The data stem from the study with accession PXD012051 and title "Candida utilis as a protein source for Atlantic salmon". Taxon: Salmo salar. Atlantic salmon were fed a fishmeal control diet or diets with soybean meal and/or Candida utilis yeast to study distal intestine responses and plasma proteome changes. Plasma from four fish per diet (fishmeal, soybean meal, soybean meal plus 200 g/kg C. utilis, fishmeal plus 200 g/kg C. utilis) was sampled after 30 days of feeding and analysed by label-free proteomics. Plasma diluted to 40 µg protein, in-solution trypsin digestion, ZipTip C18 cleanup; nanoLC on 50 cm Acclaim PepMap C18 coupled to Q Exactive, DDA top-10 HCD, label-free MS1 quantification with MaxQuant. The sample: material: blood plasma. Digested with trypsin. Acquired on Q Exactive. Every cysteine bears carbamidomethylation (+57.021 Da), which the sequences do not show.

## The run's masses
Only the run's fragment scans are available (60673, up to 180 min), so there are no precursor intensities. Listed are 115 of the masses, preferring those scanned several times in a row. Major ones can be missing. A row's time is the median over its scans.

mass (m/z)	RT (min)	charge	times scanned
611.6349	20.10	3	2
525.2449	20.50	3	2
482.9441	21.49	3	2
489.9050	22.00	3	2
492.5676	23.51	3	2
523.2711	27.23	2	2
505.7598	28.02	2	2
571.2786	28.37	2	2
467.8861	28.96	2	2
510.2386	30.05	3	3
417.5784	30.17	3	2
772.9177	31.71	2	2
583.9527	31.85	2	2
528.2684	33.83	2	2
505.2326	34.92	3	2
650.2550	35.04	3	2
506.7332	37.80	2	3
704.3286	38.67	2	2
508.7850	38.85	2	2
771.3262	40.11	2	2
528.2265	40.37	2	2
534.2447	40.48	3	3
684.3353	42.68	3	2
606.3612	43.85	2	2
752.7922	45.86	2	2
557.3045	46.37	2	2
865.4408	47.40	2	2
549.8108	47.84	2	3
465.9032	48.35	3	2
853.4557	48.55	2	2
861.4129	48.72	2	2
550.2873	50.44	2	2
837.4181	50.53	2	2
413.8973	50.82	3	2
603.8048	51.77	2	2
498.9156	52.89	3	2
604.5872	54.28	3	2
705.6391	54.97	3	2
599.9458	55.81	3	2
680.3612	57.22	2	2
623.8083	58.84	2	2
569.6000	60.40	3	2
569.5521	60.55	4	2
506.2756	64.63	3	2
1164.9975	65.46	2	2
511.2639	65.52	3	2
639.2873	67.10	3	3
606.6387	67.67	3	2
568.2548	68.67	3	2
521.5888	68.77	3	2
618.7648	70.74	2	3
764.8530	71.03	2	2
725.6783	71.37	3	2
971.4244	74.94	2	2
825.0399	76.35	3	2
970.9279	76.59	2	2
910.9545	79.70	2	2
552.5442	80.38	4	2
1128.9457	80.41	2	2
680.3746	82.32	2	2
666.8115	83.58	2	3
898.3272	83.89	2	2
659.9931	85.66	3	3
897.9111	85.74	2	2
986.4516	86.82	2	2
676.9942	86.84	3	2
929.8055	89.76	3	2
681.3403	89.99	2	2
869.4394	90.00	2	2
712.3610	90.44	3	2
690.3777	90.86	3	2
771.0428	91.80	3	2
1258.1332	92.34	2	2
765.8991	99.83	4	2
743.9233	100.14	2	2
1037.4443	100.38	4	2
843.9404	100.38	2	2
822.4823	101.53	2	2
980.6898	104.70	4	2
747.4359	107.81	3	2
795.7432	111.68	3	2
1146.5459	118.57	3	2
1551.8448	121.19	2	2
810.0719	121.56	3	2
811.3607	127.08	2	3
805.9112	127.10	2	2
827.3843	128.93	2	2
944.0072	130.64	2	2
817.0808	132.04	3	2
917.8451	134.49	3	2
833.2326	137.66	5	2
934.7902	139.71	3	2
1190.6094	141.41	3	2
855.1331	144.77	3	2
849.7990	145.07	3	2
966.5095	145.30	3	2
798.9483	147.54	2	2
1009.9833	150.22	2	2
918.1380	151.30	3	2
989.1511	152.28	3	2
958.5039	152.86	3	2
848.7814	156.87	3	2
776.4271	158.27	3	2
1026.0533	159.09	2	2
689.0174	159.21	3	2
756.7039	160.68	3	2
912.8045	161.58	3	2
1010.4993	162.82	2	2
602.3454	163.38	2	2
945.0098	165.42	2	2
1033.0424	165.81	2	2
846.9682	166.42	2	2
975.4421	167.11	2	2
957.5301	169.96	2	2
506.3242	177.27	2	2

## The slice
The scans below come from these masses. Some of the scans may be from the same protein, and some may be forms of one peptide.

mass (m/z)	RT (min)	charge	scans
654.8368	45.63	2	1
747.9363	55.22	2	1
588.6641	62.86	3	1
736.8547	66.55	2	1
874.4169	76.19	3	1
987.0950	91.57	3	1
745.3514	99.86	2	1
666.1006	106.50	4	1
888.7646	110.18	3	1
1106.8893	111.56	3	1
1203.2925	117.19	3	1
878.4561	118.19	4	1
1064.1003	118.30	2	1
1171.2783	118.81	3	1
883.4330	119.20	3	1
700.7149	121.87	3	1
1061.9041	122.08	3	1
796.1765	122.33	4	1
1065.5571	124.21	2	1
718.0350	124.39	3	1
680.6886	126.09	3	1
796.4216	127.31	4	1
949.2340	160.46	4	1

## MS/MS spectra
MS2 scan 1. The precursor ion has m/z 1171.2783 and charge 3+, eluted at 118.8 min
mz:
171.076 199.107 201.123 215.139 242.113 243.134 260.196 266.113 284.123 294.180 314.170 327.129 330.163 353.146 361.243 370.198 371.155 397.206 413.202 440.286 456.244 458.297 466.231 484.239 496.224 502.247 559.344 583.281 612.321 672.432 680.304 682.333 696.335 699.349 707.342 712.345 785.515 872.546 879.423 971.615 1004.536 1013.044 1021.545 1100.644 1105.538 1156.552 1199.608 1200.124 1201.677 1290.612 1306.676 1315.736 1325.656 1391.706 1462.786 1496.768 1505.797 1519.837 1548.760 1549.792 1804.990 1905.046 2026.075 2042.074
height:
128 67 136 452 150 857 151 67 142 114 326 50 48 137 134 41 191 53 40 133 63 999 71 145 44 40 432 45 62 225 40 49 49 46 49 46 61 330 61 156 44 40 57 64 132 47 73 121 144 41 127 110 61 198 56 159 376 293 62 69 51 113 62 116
Annotated peaks: 199.107 = int. TP, 201.123 = int. SI, 215.139 = a(2), 243.134 = b(2), 260.196 = y(2), 314.170 = b(3), 330.163 = int. TEV, 361.243 = y(3), 397.206 = b(4)-H2O, 440.286 = y(4)-H2O, 458.297 = y(4), 484.239 = b(5)-H2O, 502.247 = b(5), 559.344 = y(5), 672.432 = y(6), 712.345 = b(7)-H2O, 785.515 = y(7), 872.546 = y(8), 971.615 = y(9), 1013.044 = y(19)-NH3++, 1021.545 = y(19)++, 1100.644 = y(10), 1200.124 = y(22)++, 1306.676 = y(24)++, 1315.736 = y(12), 1462.786 = y(13), 1496.768 = y(28)-H2O++, 1505.797 = y(28)++, 1519.837 = y(14), 1905.046 = y(18), 2042.074 = y(19)
Ranked matches:
1. IEATSPMGLNVN(deam)LEHTGQVGFNTEVSILTPTLK (prob. 85%)
2. IEATSPMGLN(deam)VNLEHTGQVGFNTEVSILTPTLK (prob. 5%)
Source protein: Apolipoprotein B-100 isoform X1 (apobb.1, A0A1S3M8X5)

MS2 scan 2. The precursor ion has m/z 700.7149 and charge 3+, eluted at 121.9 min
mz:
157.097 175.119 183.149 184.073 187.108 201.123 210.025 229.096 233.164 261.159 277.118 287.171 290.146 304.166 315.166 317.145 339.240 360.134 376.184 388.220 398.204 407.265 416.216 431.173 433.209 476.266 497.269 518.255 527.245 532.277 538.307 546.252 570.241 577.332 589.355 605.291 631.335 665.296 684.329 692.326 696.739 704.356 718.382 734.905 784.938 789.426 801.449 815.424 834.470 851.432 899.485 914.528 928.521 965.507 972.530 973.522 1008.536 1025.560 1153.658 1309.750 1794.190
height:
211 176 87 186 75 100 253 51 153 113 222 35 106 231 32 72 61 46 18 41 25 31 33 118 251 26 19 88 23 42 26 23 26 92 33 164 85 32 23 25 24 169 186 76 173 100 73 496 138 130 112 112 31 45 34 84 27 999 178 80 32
Annotated peaks: 157.097 = b(1), 175.119 = y(1), 201.123 = int. VT, 277.118 = int. FE, 290.146 = y(2), 304.166 = b(2), 315.166 = int. SAGV, 317.145 = int. TSAG, 339.240 = int. KPI, 376.184 = int. FEV, 433.209 = b(3), 518.255 = y(4), 532.277 = b(4), 577.332 = y(10)++, 631.335 = y(5), 718.382 = y(6), 784.938 = y(15)++, 815.424 = y(7), 834.470 = y(16)++, 928.521 = y(8), 972.530 = y(18)++, 1008.536 = y(9)-NH3, 1025.560 = y(9), 1153.658 = y(10), 1309.750 = y(12)
Ranked matches:
1. (carb)-LFEVTSAGVKPIPSLVEDR (prob. 90%)
Source protein: Apolipoprotein B-100 isoform X1 (apobb.1, A0A1S3M8X5)

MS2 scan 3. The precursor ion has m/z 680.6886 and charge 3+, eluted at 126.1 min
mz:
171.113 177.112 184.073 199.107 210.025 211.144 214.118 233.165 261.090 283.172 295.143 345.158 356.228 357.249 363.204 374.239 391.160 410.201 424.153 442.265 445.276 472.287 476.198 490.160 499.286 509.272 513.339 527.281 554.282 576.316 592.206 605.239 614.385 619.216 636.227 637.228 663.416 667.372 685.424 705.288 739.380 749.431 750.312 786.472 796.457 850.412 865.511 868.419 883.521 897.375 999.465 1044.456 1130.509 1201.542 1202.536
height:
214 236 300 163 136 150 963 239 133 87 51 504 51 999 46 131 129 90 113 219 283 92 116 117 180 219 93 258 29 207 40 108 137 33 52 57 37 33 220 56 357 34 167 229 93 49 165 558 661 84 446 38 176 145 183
Annotated peaks: 233.165 = a(2), 357.249 = y(3), 391.160 = int. NEF, 442.265 = y(9)++, 490.160 = int. MDNE, 513.339 = y(5), 527.281 = int. PTATGV, 614.385 = y(6), 685.424 = y(7), 750.312 = b(6), 786.472 = y(8), 865.511 = y(9)-H2O, 883.521 = y(9), 897.375 = b(7), 1044.456 = b(8)
Ranked matches:
1. IFMDNEFFLPTATGVPLK (prob. 99%)
Source protein: Apolipoprotein B-100 isoform X1 (apobb.1, A0A1S3M8X5)

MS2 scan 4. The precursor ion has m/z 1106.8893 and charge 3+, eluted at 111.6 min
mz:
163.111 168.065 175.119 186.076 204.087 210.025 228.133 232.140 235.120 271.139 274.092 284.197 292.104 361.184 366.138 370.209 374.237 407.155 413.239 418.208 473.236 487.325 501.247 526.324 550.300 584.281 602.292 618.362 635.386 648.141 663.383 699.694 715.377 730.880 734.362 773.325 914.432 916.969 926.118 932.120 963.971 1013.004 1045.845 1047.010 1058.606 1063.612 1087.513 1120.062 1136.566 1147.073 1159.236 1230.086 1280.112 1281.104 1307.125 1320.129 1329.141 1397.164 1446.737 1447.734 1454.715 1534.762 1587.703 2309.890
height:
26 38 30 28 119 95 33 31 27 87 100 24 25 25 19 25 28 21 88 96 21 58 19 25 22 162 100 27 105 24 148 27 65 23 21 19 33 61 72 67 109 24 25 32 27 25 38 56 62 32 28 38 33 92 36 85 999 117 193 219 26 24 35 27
Annotated peaks: 175.119 = y(1), 232.140 = y(2), 284.197 = b(3), 361.184 = y(3), 413.239 = b(4), 526.324 = b(5), 635.386 = a(6), 663.383 = b(6), 914.432 = y(8)-NH3, 1136.566 = y(20)++, 1280.112 = y(23)++, 1320.129 = y(24)-NH3++, 1397.164 = y(25)++
Ranked matches:
1. LAVELHPTGEVTEYTATIGYEIVREGEEGR (prob. 90%)
Source protein: Apolipoprotein B-100 isoform X1 (apobb.1, A0A1S3M8X5)

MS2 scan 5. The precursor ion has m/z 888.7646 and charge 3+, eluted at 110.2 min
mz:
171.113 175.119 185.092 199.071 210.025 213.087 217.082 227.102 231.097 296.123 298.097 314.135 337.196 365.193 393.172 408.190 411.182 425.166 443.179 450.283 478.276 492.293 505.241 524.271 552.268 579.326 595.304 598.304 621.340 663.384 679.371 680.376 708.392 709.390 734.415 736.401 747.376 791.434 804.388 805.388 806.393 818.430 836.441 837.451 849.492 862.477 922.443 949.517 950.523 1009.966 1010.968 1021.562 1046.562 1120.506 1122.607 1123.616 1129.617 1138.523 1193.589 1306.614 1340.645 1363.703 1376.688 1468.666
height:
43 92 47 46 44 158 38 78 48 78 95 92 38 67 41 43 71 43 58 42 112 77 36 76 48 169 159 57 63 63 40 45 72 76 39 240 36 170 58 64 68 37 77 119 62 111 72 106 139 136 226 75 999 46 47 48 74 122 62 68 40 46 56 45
Annotated peaks: 171.113 = int. GL, 175.119 = y(1), 185.092 = int. PS, 199.071 = int. SE-H2O, 213.087 = int. PD, 217.082 = int. SE, 296.123 = int. TPD-H2O, 314.135 = int. TPD, 337.196 = a(4), 365.193 = b(4), 450.283 = a(5), 478.276 = b(5), 492.293 = y(4), 505.241 = b(10)++, 579.326 = b(6), 621.340 = y(5), 734.415 = y(6), 791.434 = y(7), 862.477 = y(8), 922.443 = b(9), 949.517 = y(9), 1046.562 = y(10), 1120.506 = b(11)-H2O, 1138.523 = b(11), 1193.589 = y(11), 1306.614 = b(13)-H2O, 1340.645 = y(12), 1363.703 = y(13)-CH4SO
Ranked matches:
1. GGLHITPDMSEVSFM(ox)PSAGIEFVAR (prob. 99%)
Source protein: Apolipoprotein B-100 isoform X1 (apobb.1, A0A1S3M8X5)

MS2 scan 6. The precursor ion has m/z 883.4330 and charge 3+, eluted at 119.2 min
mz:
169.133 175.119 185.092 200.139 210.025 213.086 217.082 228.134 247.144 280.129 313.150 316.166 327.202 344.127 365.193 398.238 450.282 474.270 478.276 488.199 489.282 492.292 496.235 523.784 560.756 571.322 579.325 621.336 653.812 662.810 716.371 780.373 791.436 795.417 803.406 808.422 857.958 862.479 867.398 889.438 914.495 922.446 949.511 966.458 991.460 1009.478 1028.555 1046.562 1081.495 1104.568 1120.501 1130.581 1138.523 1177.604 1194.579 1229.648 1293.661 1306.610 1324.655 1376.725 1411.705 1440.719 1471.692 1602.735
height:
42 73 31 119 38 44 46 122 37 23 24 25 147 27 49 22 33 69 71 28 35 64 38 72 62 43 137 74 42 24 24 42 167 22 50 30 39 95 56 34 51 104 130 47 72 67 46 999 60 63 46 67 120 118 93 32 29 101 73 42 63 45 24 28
Against scan 5, the neutral mass is about 15.99 Da lighter. The peaks in common include that scan's b(11), y(1), y(4), y(5), y(7), y(8), y(9) and y(10). Moved by the same mass: scan 5's y(11) to 1177.604.
Annotated peaks: 175.119 = y(1), 185.092 = int. PS, 200.139 = a(3), 213.086 = int. PD, 217.082 = int. SE, 228.134 = b(3), 247.144 = int. FV, 313.150 = int. PSAG, 344.127 = int. PDM, 365.193 = b(4), 450.282 = a(5), 478.276 = b(5), 492.292 = y(4), 496.235 = b(10)-H2O++, 523.784 = y(10)++, 560.756 = b(11)-H2O++, 579.325 = b(6), 621.336 = y(5), 653.812 = b(13)-H2O++, 662.810 = b(13)++, 791.436 = y(7), 862.479 = y(8), 922.446 = b(9), 949.511 = y(9), 991.460 = b(10)-H2O, 1009.478 = b(10), 1028.555 = y(10)-H2O, 1046.562 = y(10), 1120.501 = b(11)-H2O, 1138.523 = b(11), 1177.604 = y(11), 1306.610 = b(13)-H2O, 1324.655 = p++, 1411.705 = y(13), 1471.692 = b(14), 1602.735 = b(15)
Ranked matches:
1. GGLHITPDMSEVSFMPSAGIEFVAR (prob. 99%)
Source protein: Apolipoprotein B-100 isoform X1 (apobb.1, A0A1S3M8X5)

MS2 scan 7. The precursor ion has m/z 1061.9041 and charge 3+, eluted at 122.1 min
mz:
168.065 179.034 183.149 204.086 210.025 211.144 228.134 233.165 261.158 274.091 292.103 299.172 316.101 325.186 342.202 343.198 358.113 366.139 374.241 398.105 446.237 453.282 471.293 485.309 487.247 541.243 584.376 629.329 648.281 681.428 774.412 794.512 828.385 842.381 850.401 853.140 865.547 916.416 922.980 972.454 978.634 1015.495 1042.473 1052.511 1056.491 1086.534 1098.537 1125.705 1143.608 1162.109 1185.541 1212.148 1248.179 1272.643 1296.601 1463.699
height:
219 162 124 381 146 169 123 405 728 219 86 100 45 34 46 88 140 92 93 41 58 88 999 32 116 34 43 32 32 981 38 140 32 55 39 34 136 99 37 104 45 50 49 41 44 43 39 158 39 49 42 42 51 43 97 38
Annotated peaks: 183.149 = int. IP-CO, 211.144 = int. IP, 228.134 = int. LN, 233.165 = a(2), 261.158 = b(2), 299.172 = int. LNA, 325.186 = int. PLGG, 374.241 = b(3), 446.237 = int. FLNA, 471.293 = y(5), 584.376 = y(6), 681.428 = y(7), 794.512 = y(8), 865.547 = y(9), 972.454 = b(17)++, 978.634 = y(10), 1125.705 = y(11), 1212.148 = y(22)++
Ranked matches:
1. LFLNAEATAAYHFNNEHIFIAIPLPLGGK with an M+2 precursor (prob. 90%)
Source protein: Apolipoprotein B-100 isoform X1 (apobb.1, A0A1S3M8X5)

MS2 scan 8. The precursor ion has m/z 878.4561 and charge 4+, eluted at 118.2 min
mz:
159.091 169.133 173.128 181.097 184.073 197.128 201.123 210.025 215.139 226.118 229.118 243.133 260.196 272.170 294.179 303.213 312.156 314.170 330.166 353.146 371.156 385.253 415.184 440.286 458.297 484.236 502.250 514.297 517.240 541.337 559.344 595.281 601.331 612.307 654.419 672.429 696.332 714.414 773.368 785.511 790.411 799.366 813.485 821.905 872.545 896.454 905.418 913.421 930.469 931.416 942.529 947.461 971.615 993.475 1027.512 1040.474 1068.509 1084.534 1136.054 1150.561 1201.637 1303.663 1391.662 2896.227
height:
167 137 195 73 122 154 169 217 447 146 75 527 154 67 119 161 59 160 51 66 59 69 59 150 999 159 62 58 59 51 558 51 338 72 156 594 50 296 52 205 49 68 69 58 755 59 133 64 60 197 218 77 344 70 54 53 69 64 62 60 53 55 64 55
Compared with scan 1, the neutral mass is about 1.02 Da lighter. Recurring here: that scan's b(5), y(2), y(4), y(5), y(6), y(7), y(8) and y(9).
Annotated peaks: 173.128 = int. SI-CO, 201.123 = int. SI, 215.139 = a(2), 229.118 = int. EV, 243.133 = b(2), 260.196 = y(2), 312.156 = int. TEV-H2O, 314.170 = b(3), 330.166 = int. TEV, 440.286 = y(4)-H2O, 458.297 = y(4), 484.236 = b(5)-H2O, 502.250 = b(5), 541.337 = y(5)-H2O, 559.344 = y(5), 654.419 = y(6)-H2O, 672.429 = y(6), 785.511 = y(7), 872.545 = y(8), 971.615 = y(9)
Ranked matches:
1. IEATSPMGLNVNLEHTGQVGFNTEVSILTPTLK (prob. 90%)
Source protein: Apolipoprotein B-100 isoform X1 (apobb.1, A0A1S3M8X5)

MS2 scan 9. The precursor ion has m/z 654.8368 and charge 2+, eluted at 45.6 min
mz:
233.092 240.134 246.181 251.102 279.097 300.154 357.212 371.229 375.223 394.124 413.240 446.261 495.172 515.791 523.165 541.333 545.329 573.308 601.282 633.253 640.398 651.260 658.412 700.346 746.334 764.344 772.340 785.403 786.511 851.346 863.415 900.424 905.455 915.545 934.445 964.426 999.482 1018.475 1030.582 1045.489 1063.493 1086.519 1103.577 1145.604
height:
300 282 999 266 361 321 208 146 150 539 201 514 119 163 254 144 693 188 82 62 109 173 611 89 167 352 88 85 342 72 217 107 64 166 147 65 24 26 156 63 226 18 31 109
Annotated peaks: 246.181 = y(2), 251.102 = a(2), 279.097 = b(2), 300.154 = int. VAE, 357.212 = y(3)-H2O, 371.229 = int. EKI, 375.223 = y(3), 394.124 = b(3), 413.240 = int. IVAE, 446.261 = y(4), 495.172 = a(4), 515.791 = y(9)++, 523.165 = b(4), 545.329 = y(5), 573.308 = y(10)++, 633.253 = b(5)-H2O, 640.398 = y(6)-H2O, 651.260 = b(5), 658.412 = y(6), 746.334 = b(6)-H2O, 764.344 = b(6), 786.511 = y(7), 863.415 = b(7), 915.545 = y(8), 934.445 = b(8), 1030.582 = y(9), 1045.489 = b(9)-H2O, 1063.493 = b(9), 1145.604 = y(10)
Ranked matches:
1. YDDEKIVAEVK (prob. 99%)
Source protein: Apolipoprotein B-100 isoform X1 (apobb.1, A0A1S3M8X5)

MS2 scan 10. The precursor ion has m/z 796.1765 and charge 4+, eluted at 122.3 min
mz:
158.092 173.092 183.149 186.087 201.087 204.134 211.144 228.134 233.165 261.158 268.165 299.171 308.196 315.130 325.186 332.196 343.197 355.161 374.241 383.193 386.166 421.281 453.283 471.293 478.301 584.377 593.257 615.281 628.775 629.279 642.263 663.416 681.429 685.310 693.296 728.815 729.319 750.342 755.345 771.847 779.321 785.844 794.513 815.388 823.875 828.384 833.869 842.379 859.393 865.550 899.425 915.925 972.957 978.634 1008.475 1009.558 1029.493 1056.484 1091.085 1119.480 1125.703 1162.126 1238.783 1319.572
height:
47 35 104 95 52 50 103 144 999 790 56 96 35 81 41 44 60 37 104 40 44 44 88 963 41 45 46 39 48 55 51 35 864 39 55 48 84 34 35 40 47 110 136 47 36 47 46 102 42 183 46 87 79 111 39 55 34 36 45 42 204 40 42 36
Annotated peaks: 158.092 = int. NA-CO, 173.092 = int. AT, 183.149 = int. IP-CO, 186.087 = int. NA, 201.087 = int. AE, 204.134 = y(2), 211.144 = int. IP, 228.134 = int. LN, 233.165 = a(2), 261.158 = b(2), 268.165 = int. PLG, 299.171 = int. LNA, 308.196 = int. PLP, 315.130 = int. NAE, 325.186 = int. PLGG, 332.196 = int. FIA, 374.241 = b(3), 386.166 = int. NAEA, 421.281 = int. IPLP, 471.293 = y(5), 478.301 = int. PLPLG, 584.377 = y(6), 681.429 = y(7), 794.513 = y(8), 865.550 = y(9), 978.634 = y(10), 1125.703 = y(11), 1238.783 = y(12)
Ranked matches:
1. LFLNAEATAAYHFNNEHIFIAIPLPLGGK (prob. 90%)
Source protein: Apolipoprotein B-100 isoform X1 (apobb.1, A0A1S3M8X5)

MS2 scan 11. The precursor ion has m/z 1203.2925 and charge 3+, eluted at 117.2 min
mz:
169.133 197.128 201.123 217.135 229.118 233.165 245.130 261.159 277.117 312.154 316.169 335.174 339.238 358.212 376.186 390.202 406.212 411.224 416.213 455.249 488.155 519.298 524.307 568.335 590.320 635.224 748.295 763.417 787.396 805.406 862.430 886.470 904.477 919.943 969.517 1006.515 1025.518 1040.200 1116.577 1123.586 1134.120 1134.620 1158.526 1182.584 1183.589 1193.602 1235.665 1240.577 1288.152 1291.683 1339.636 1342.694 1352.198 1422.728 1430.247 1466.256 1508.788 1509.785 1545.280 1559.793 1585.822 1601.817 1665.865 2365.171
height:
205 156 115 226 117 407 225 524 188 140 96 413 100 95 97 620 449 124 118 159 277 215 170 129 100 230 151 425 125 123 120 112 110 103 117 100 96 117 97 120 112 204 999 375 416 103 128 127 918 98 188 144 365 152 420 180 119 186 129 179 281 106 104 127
Annotated peaks: 233.165 = a(2), 261.159 = b(2), 335.174 = y(3), 339.238 = int. KPI, 358.212 = int. PFL, 376.186 = int. FEV, 390.202 = b(3), 406.212 = y(4), 519.298 = y(5), 590.320 = b(5), 763.417 = y(7), 787.396 = b(8)-H2O, 805.406 = b(8), 862.430 = y(15)++, 886.470 = b(9)-H2O, 904.477 = b(9), 919.943 = y(16)++, 1134.120 = b(21)++, 1134.620 = b(21)++ iso1, 1182.584 = y(21)++, 1240.577 = y(11), 1291.683 = b(24)++, 1339.636 = y(12), 1342.694 = y(24)-H2O++, 1508.788 = y(28)++
Ranked matches:
1. LFEVTSAGVKPIPSLVEDRIDVSECTPFLAGMK with an M+2 precursor (prob. 90%)
Source protein: Apolipoprotein B-100 isoform X1 (apobb.1, A0A1S3M8X5)

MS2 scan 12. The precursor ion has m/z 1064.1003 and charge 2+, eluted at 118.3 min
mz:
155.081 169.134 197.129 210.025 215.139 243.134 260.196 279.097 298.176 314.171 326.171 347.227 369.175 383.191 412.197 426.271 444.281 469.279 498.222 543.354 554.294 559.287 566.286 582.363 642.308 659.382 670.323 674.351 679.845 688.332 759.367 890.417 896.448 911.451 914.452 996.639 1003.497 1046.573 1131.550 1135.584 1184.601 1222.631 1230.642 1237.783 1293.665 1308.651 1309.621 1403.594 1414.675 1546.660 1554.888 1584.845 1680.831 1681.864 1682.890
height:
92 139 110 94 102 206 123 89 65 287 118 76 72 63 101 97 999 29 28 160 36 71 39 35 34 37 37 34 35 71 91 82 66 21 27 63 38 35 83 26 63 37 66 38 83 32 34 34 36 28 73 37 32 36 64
Annotated peaks: 169.134 = int. VP-CO, 197.129 = int. VP, 215.139 = a(2), 243.134 = b(2), 260.196 = y(2), 298.176 = int. PSI, 314.171 = b(3), 347.227 = y(3), 426.271 = y(4)-H2O, 444.281 = y(4), 469.279 = int. LQVQ, 543.354 = y(5), 566.286 = b(10)++, 670.323 = b(6)-H2O, 679.845 = b(12)++, 688.332 = b(6), 759.367 = b(7), 890.417 = b(8), 996.639 = y(9), 1003.497 = b(9), 1131.550 = b(10), 1237.783 = y(11), 1554.888 = y(14), 1584.845 = b(14)
Ranked matches:
1. IEAMKDAMLQVQLLVPSIK (prob. 99%)
Source protein: Apolipoprotein B-100 isoform X1 (apobb.1, A0A1S3M8X5)

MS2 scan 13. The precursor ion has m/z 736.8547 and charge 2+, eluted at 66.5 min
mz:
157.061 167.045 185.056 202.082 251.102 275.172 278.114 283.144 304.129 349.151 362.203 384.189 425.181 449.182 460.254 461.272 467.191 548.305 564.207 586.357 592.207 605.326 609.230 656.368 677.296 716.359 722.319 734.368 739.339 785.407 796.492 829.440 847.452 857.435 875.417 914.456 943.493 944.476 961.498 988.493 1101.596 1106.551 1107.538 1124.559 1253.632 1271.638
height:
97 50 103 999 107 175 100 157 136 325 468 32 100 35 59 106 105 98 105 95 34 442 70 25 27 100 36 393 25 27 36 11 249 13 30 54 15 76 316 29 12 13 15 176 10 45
Annotated peaks: 185.056 = b(2)-NH3, 202.082 = b(2), 275.172 = y(3), 278.114 = int. YN, 349.151 = b(3), 362.203 = y(4), 425.181 = int. NFY, 461.272 = y(5), 548.305 = y(6), 605.326 = y(7), 609.230 = b(5)-NH3, 716.359 = y(8)-H2O, 722.319 = b(6)-NH3, 734.368 = y(8), 739.339 = b(6), 829.440 = y(9)-H2O, 847.452 = y(9), 943.493 = y(10)-H2O, 944.476 = y(10)-NH3, 961.498 = y(10), 1106.551 = y(11)-H2O, 1107.538 = y(11)-NH3, 1124.559 = y(11), 1271.638 = y(12)
Ranked matches:
1. SNFYNLEGSVSAGK (prob. 99%)
Source protein: Apolipoprotein B-100 isoform X1 (apobb.1, A0A1S3M8X5)

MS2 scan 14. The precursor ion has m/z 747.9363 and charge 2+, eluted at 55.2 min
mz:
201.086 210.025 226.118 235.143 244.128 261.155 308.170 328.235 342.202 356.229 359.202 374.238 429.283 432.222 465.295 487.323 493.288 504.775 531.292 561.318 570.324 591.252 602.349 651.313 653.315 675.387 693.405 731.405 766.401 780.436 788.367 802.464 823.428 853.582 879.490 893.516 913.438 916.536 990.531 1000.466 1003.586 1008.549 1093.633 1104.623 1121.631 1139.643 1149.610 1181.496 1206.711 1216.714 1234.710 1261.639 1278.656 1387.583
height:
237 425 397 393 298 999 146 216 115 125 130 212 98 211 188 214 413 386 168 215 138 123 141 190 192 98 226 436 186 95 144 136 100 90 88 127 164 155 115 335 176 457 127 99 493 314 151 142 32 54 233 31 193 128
Annotated peaks: 226.118 = b(3)-NH3, 244.128 = y(2)-NH3, 261.155 = y(2), 308.170 = int. GIH, 328.235 = a(4), 342.202 = int. IDL, 356.229 = b(4), 374.238 = y(3), 465.295 = a(5), 487.323 = y(4), 493.288 = b(5), 504.775 = b(10)++, 561.318 = b(11)++, 570.324 = y(10)++, 602.349 = y(5), 675.387 = b(7)-H2O, 693.405 = b(7), 780.436 = b(8), 802.464 = y(7), 893.516 = b(9), 990.531 = b(10)-H2O, 1008.549 = b(10), 1093.633 = a(11), 1121.631 = b(11), 1139.643 = y(10), 1206.711 = a(12), 1216.714 = b(12)-H2O, 1234.710 = b(12)
Ranked matches:
1. GKGIHSISIDLINK (prob. 99%)
Source protein: Apolipoprotein B-100 isoform X1 (apobb.1, A0A1S3M8X5)

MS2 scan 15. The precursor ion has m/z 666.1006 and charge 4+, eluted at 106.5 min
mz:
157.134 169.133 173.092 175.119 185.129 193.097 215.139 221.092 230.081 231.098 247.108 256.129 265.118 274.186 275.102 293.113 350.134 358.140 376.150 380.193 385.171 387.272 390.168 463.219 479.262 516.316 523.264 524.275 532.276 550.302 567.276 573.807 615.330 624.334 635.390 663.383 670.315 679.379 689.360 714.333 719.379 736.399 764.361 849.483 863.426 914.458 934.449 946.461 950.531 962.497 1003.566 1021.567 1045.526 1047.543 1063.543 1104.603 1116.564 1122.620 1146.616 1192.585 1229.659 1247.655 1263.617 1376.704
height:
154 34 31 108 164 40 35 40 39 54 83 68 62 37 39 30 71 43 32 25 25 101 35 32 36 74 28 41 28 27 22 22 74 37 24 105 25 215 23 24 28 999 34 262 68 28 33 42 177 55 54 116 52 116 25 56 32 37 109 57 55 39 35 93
Annotated peaks: 157.134 = a(2), 173.092 = int. TA, 175.119 = y(1), 185.129 = b(2), 193.097 = int. GY-CO, 215.139 = int. TI, 221.092 = int. GY, 231.098 = int. TE, 247.108 = int. YT-H2O, 256.129 = int. PTG, 265.118 = int. YT, 274.186 = y(2), 275.102 = int. EY-H2O, 293.113 = int. EY, 350.134 = int. GYE, 380.193 = int. ELH, 385.171 = int. PTGE, 387.272 = y(3), 463.219 = int. IGYE, 479.262 = int. VELH, 516.316 = y(4), 524.275 = b(10)++, 573.807 = b(11)++, 615.330 = b(12)-H2O++, 624.334 = b(12)++, 635.390 = a(6), 663.383 = b(6), 679.379 = y(5), 719.379 = y(6)-NH3, 736.399 = y(6), 849.483 = y(7), 950.531 = y(8), 1003.566 = y(9)-H2O, 1021.567 = y(9), 1047.543 = b(10), 1104.603 = y(10)-H2O, 1116.564 = y(20)-NH3++, 1122.620 = y(10), 1146.616 = b(11), 1229.659 = b(12)-H2O, 1247.655 = b(12), 1376.704 = b(13)
Ranked matches:
1. LAVELHPTGEVTEYTATIGYEIVR (prob. 99%)
Source protein: Apolipoprotein B-100 isoform X1 (apobb.1, A0A1S3M8X5)

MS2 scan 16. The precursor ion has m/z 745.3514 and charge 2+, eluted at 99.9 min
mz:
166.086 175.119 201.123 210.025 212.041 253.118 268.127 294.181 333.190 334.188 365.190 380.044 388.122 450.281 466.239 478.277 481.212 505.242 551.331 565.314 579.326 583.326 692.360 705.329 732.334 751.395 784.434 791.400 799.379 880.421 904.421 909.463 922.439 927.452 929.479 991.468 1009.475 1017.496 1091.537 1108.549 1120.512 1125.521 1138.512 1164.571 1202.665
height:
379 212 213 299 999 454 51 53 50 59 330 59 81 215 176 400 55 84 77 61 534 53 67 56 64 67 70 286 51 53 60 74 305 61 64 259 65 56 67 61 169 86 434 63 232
Compared with scan 6, this peptide measures about 1158.59 Da lighter. Recurring here: that scan's b(4), b(5), b(6), b(9), b(10) and b(11). Shifted by that mass: that scan's y(13) to 253.118 (y(2) here).
Annotated peaks: 166.086 = y(1), 253.118 = y(2), 365.190 = b(4), 450.281 = a(5), 478.277 = b(5), 505.242 = b(10)++, 551.331 = a(6), 579.326 = b(6), 791.400 = b(8), 904.421 = b(9)-H2O, 922.439 = b(9), 991.468 = b(10)-H2O, 1009.475 = b(10), 1120.512 = b(11)-H2O, 1125.521 = y(10), 1138.512 = b(11)
Ranked matches:
1. GGLHITPDMSEVSF (prob. 99%)
Source protein: Apolipoprotein B-100 isoform X1 (apobb.1, A0A1S3M8X5)

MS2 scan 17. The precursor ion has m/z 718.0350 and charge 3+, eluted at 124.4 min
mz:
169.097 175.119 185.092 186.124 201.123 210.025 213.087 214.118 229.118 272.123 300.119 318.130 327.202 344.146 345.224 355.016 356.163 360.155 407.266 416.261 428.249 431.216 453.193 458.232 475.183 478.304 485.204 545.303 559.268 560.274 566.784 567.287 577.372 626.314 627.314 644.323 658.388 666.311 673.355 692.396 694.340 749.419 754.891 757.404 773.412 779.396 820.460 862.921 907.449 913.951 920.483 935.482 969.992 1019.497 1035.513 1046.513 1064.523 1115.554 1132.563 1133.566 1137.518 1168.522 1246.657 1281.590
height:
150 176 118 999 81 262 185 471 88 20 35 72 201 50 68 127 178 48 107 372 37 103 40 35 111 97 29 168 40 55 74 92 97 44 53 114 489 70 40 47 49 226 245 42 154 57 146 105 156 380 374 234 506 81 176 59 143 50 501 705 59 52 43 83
Annotated peaks: 175.119 = y(1), 185.092 = int. PD-CO, 186.124 = a(2), 201.123 = int. DL-CO, 213.087 = int. PD, 214.118 = b(2), 229.118 = int. DL, 327.202 = b(3), 345.224 = y(3), 360.155 = int. PDF, 416.261 = y(4), 428.249 = b(4), 453.193 = int. ITTD(na), 475.183 = int. PDFD, 545.303 = y(5), 566.784 = y(10)++, 567.287 = y(10)++ iso1, 658.388 = y(6), 666.311 = b(6), 773.412 = y(7), 779.396 = b(7), 862.921 = y(15)++, 907.449 = b(8), 920.483 = y(8), 969.992 = y(17)++, 1035.513 = y(9), 1132.563 = y(10), 1133.566 = y(10) iso1
Ranked matches:
1. NVITTDIQIPDFDLEAGIR with a sodium ion in place of a proton (+21.982 Da); the site is not settled (prob. 90%)
Source protein: Apolipoprotein B-100 isoform X1 (apobb.1, A0A1S3M8X5)

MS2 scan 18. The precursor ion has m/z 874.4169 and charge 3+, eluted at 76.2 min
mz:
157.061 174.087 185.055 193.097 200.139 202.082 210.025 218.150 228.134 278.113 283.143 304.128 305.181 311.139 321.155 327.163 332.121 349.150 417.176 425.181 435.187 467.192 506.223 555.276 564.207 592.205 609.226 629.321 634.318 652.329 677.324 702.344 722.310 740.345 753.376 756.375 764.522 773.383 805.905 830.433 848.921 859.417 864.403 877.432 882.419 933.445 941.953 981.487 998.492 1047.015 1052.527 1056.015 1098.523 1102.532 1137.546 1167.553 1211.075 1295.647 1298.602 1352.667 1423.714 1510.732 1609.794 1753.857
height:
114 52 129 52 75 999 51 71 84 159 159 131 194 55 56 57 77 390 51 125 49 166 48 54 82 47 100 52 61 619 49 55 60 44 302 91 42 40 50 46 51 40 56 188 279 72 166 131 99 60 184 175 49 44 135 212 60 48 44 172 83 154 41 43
Relative to scan 13, the neutral mass is about 1148.53 Da heavier. Recurring here: scan 13's b(2) and b(3). Moved by the same mass: that scan's y(3) to 1423.714 (y(14) here), y(4) to 1510.732 (y(15) here), y(5) to 1609.794 (y(16) here), y(7) to 1753.857 (y(18) here).
Annotated peaks: 174.087 = a(2), 185.055 = b(2)-NH3, 200.139 = y(2)-H2O, 202.082 = b(2), 218.150 = y(2), 228.134 = int. NL, 278.113 = int. YN, 283.143 = int. FY-CO, 305.181 = y(3), 311.139 = int. FY, 321.155 = a(3), 332.121 = b(3)-NH3, 349.150 = b(3), 425.181 = int. NFY, 435.187 = int. PSYS, 506.223 = int. PSYSA, 555.276 = y(5), 609.226 = b(5)-NH3, 634.318 = y(6)-H2O, 652.329 = y(6), 722.310 = b(6)-NH3, 753.376 = y(7), 848.921 = y(17)++, 864.403 = y(8)-H2O, 877.432 = y(18)++, 882.419 = y(8), 933.445 = y(19)-NH3++, 941.953 = y(19)++, 981.487 = y(9), 998.492 = y(20)++, 1052.527 = y(10), 1167.553 = y(11), 1295.647 = y(12), 1352.667 = y(13), 1423.714 = y(14), 1510.732 = y(15), 1609.794 = y(16), 1753.857 = y(18)
Ranked matches:
1. SNFYNLEGSVSAGKDAVETPSYSAK (prob. 99%)
Source protein: Apolipoprotein B-100 isoform X1 (apobb.1, A0A1S3M8X5)

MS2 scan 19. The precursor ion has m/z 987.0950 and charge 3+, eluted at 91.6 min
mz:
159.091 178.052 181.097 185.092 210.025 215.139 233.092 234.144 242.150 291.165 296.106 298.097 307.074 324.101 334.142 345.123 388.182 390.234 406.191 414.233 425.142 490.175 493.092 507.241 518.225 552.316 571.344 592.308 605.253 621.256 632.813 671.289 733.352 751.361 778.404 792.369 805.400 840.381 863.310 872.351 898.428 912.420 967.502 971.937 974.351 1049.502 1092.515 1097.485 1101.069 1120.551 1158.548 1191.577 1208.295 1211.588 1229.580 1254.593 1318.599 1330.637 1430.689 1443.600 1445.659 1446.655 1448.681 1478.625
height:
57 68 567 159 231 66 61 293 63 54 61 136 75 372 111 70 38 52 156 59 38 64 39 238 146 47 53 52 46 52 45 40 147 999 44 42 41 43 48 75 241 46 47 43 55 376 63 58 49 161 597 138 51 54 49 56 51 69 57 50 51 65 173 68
Annotated peaks: 215.139 = int. TL, 234.144 = y(2), 242.150 = int. LQ, 296.106 = a(2), 324.101 = b(2), 388.182 = y(4)-H2O, 406.191 = y(4), 507.241 = y(5), 518.225 = int. PFTGD, 605.253 = int. PFTGDS, 733.352 = y(7)-H2O, 751.361 = y(7), 898.428 = y(8), 971.937 = y(18)++, 1158.548 = y(10), 1229.580 = y(11), 1318.599 = y(24)++, 1330.637 = y(12), 1445.659 = y(13), 1446.655 = y(13) iso1
Ranked matches:
1. YCTTLQYSDASSHDTAPYFPFTGDSK (prob. 90%)
Source protein: Apolipoprotein B-100 isoform X1 (apobb.1, A0A1S3M8X5)

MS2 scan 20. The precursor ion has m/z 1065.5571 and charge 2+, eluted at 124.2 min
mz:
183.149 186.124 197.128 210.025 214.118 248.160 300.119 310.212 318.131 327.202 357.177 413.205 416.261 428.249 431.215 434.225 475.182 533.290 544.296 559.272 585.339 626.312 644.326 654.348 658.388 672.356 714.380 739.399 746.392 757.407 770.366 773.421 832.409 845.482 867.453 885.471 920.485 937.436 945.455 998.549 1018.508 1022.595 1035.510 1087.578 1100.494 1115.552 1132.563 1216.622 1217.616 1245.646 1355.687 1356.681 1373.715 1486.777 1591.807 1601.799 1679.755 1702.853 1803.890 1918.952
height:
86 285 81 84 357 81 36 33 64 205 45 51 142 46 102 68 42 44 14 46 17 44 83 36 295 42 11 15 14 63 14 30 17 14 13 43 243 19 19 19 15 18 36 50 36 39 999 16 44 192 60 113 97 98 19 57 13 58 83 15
Against scan 17, the neutral mass is about 21.98 Da lighter. Shared peaks include scan 17's b(3), b(4), y(4), y(6), y(7), y(8), y(9) and y(10). Shifted by that mass: that scan's b(6) to 644.326, b(7) to 757.407, b(8) to 885.471.
Annotated peaks: 186.124 = a(2), 214.118 = b(2), 300.119 = int. TTD-H2O, 318.131 = int. TTD, 327.202 = b(3), 357.177 = int. DIQ, 416.261 = y(4), 428.249 = b(4), 431.215 = int. ITTD, 475.182 = int. PDFD, 626.312 = b(6)-H2O, 644.326 = b(6), 658.388 = y(6), 739.399 = b(7)-H2O, 757.407 = b(7), 773.421 = y(7), 867.453 = b(8)-H2O, 885.471 = b(8), 920.485 = y(8), 998.549 = b(9), 1035.510 = y(9), 1132.563 = y(10), 1245.646 = y(11), 1355.687 = y(12)-H2O, 1356.681 = y(12)-NH3, 1373.715 = y(12), 1486.777 = y(13), 1601.799 = y(14), 1702.853 = y(15), 1803.890 = y(16)
Ranked matches:
1. NVITTDIQIPDFDLEAGIR (prob. 99%)
Source protein: Apolipoprotein B-100 isoform X1 (apobb.1, A0A1S3M8X5)

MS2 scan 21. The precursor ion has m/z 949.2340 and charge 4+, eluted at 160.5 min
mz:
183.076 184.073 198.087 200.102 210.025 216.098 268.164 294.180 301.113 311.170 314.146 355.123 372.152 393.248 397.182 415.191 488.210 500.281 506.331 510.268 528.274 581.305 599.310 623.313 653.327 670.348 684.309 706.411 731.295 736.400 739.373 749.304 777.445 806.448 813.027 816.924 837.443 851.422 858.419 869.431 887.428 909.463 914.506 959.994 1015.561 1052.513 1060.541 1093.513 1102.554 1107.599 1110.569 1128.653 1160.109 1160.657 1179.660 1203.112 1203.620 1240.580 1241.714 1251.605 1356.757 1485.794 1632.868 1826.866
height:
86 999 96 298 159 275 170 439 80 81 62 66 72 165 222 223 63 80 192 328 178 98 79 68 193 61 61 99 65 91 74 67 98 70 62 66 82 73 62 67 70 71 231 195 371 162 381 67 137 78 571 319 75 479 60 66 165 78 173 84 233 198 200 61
Annotated peaks: 183.076 = b(2)-NH3, 198.087 = int. NT-H2O, 200.102 = b(2), 216.098 = int. NT, 294.180 = y(2), 301.113 = int. NGE, 314.146 = b(3), 372.152 = int. ANGE, 393.248 = y(3), 397.182 = b(4)-H2O, 415.191 = b(4), 500.281 = a(5), 506.331 = y(4), 510.268 = b(5)-H2O, 528.274 = b(5), 581.305 = b(6)-H2O, 599.310 = b(6), 653.327 = b(7)-NH3, 670.348 = b(7), 706.411 = y(6), 739.373 = b(8)-H2O, 777.445 = y(7), 816.924 = y(14)++, 887.428 = b(9)-NH3, 909.463 = y(16)++, 914.506 = y(8), 959.994 = y(17)++, 1015.561 = y(9), 1060.541 = y(19)++, 1128.653 = y(10), 1203.112 = y(22)++, 1203.620 = y(22)++ iso1, 1241.714 = y(11), 1356.757 = y(12), 1485.794 = y(13), 1632.868 = y(14)
Ranked matches:
1. AQNTIAASFANGELSVVSNTNAFEDILTHAAELVFK with an M+1 precursor (prob. 80%)
2. AQNTIAASFAN(deam)GELSVVSNTNAFEDILTHAAELVFK (prob. 15%)
Source protein: Apolipoprotein B-100 isoform X1 (apobb.1, A0A1S3M8X5)

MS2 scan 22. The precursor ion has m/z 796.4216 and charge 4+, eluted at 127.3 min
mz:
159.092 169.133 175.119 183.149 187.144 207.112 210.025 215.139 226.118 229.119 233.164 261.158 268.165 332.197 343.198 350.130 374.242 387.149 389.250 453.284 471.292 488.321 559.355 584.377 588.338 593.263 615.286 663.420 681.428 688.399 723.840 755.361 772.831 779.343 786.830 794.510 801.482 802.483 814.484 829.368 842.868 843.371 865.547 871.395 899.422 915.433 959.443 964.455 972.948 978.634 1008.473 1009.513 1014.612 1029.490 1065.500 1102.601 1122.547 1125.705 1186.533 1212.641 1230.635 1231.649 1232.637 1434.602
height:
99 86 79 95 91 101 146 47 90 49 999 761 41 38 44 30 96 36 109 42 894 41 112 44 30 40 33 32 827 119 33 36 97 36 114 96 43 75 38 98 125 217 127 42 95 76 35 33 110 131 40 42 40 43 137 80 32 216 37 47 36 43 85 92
Annotated peaks: 233.164 = a(2), 261.158 = b(2), 268.165 = int. PLG, 332.197 = int. FIA, 374.242 = b(3), 389.250 = y(8)-NH3++, 471.292 = y(5), 584.377 = y(6), 681.428 = y(7), 794.510 = y(8), 865.547 = y(9), 972.948 = b(17)++, 978.634 = y(10), 1029.490 = b(18)++, 1125.705 = y(11), 1212.641 = y(22)++
Ranked matches:
1. LFLNAEATAAYHFNN(deam)EHIFIAIPLPLGGK (prob. 40%)
2. LFLNAEATAAYHFN(deam)NEHIFIAIPLPLGGK (prob. 35%)
3. LFLN(deam)AEATAAYHFNNEHIFIAIPLPLGGK (prob. 5%)
Source protein: Apolipoprotein B-100 isoform X1 (apobb.1, A0A1S3M8X5), if the peptide is right

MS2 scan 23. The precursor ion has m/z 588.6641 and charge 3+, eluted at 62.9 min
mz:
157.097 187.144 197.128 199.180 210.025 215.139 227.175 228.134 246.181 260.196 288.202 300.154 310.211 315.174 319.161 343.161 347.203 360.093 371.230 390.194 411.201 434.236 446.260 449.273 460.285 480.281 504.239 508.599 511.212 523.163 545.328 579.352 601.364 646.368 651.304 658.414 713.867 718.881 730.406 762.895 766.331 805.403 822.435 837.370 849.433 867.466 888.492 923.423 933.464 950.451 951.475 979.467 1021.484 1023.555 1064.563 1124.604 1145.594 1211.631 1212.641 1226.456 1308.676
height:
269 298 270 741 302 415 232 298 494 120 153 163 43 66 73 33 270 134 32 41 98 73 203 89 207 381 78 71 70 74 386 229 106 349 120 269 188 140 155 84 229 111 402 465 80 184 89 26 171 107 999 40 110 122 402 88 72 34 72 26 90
Relative to scan 9, the neutral mass is about 455.31 Da heavier. The peaks in common include scan 9's y(2), y(4), y(5), y(6) and y(10). Moved by the same mass: scan 9's b(3) to 849.433 (b(7) here).
Annotated peaks: 187.144 = a(2), 197.128 = b(2)-H2O, 215.139 = b(2), 246.181 = y(2), 300.154 = int. VAE, 310.211 = b(3)-H2O, 371.230 = int. EKI, 446.260 = y(4), 449.273 = y(8)-H2O++, 523.163 = int. YDDE, 545.328 = y(5), 601.364 = b(5)-H2O, 658.414 = y(6), 718.881 = y(12)++, 849.433 = b(7), 1145.594 = y(10), 1308.676 = y(11)
Ranked matches:
1. ITLKYDDEKIVAEVK (prob. 99%)
Source protein: Apolipoprotein B-100 isoform X1 (apobb.1, A0A1S3M8X5)

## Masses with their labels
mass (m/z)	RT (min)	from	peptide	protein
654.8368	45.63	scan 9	YDDEKIVAEVK	apobb.1
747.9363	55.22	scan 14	GKGIHSISIDLINK	apobb.1
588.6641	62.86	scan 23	ITLKYDDEKIVAEVK	apobb.1
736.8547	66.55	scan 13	SNFYNLEGSVSAGK	apobb.1
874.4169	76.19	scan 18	SNFYNLEGSVSAGKDAVETPSYSAK	apobb.1
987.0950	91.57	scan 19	YCTTLQYSDASSHDTAPYFPFTGDSK	apobb.1
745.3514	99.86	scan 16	GGLHITPDMSEVSF	apobb.1
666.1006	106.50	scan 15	LAVELHPTGEVTEYTATIGYEIVR	apobb.1
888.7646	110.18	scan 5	GGLHITPDMSEVSFM(ox)PSAGIEFVAR	apobb.1
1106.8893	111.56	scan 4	LAVELHPTGEVTEYTATIGYEIVREGEEGR	apobb.1
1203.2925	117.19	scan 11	LFEVTSAGVKPIPSLVEDRIDVSECTPFLAGMK with an M+2 precursor	apobb.1
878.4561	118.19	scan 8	IEATSPMGLNVNLEHTGQVGFNTEVSILTPTLK	apobb.1
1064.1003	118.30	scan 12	IEAMKDAMLQVQLLVPSIK	apobb.1
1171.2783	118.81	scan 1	IEATSPMGLNVN(deam)LEHTGQVGFNTEVSILTPTLK (site uncertain)	apobb.1
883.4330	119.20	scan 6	GGLHITPDMSEVSFMPSAGIEFVAR	apobb.1
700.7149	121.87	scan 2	(carb)-LFEVTSAGVKPIPSLVEDR	apobb.1
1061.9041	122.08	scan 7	LFLNAEATAAYHFNNEHIFIAIPLPLGGK with an M+2 precursor	apobb.1
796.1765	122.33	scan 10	LFLNAEATAAYHFNNEHIFIAIPLPLGGK	apobb.1
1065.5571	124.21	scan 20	NVITTDIQIPDFDLEAGIR	apobb.1
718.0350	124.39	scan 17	NVITTDIQIPDFDLEAGIR with a sodium ion in place of a proton (+21.982 Da) (unlocalised)	apobb.1
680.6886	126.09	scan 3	IFMDNEFFLPTATGVPLK	apobb.1
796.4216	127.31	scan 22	LFLNAEATAAYHFNN(deam)EHIFIAIPLPLGGK (only a guess)	apobb.1, if the peptide is right
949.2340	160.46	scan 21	AQNTIAASFANGELSVVSNTNAFEDILTHAAELVFK with an M+1 precursor (uncertain)	apobb.1

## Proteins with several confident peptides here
- Scans 1, 2, 3, 4, 5, 6, 7, 8, 9, 10, 11, 12, 13, 14, 15, 16, 17, 18, 19, 20, 21 and 23: 18 peptides of Apolipoprotein B-100 isoform X1 (apobb.1, A0A1S3M8X5). These scans cover residues 806-823, 836-860, 916-1004, 1035-1053, 1063-1076, 1089-1107, 1141-1155, 1233-1261, 1320-1344, 1412-1444 and 1494-1529 of its 3630 residues. Scan 22 may belong here too.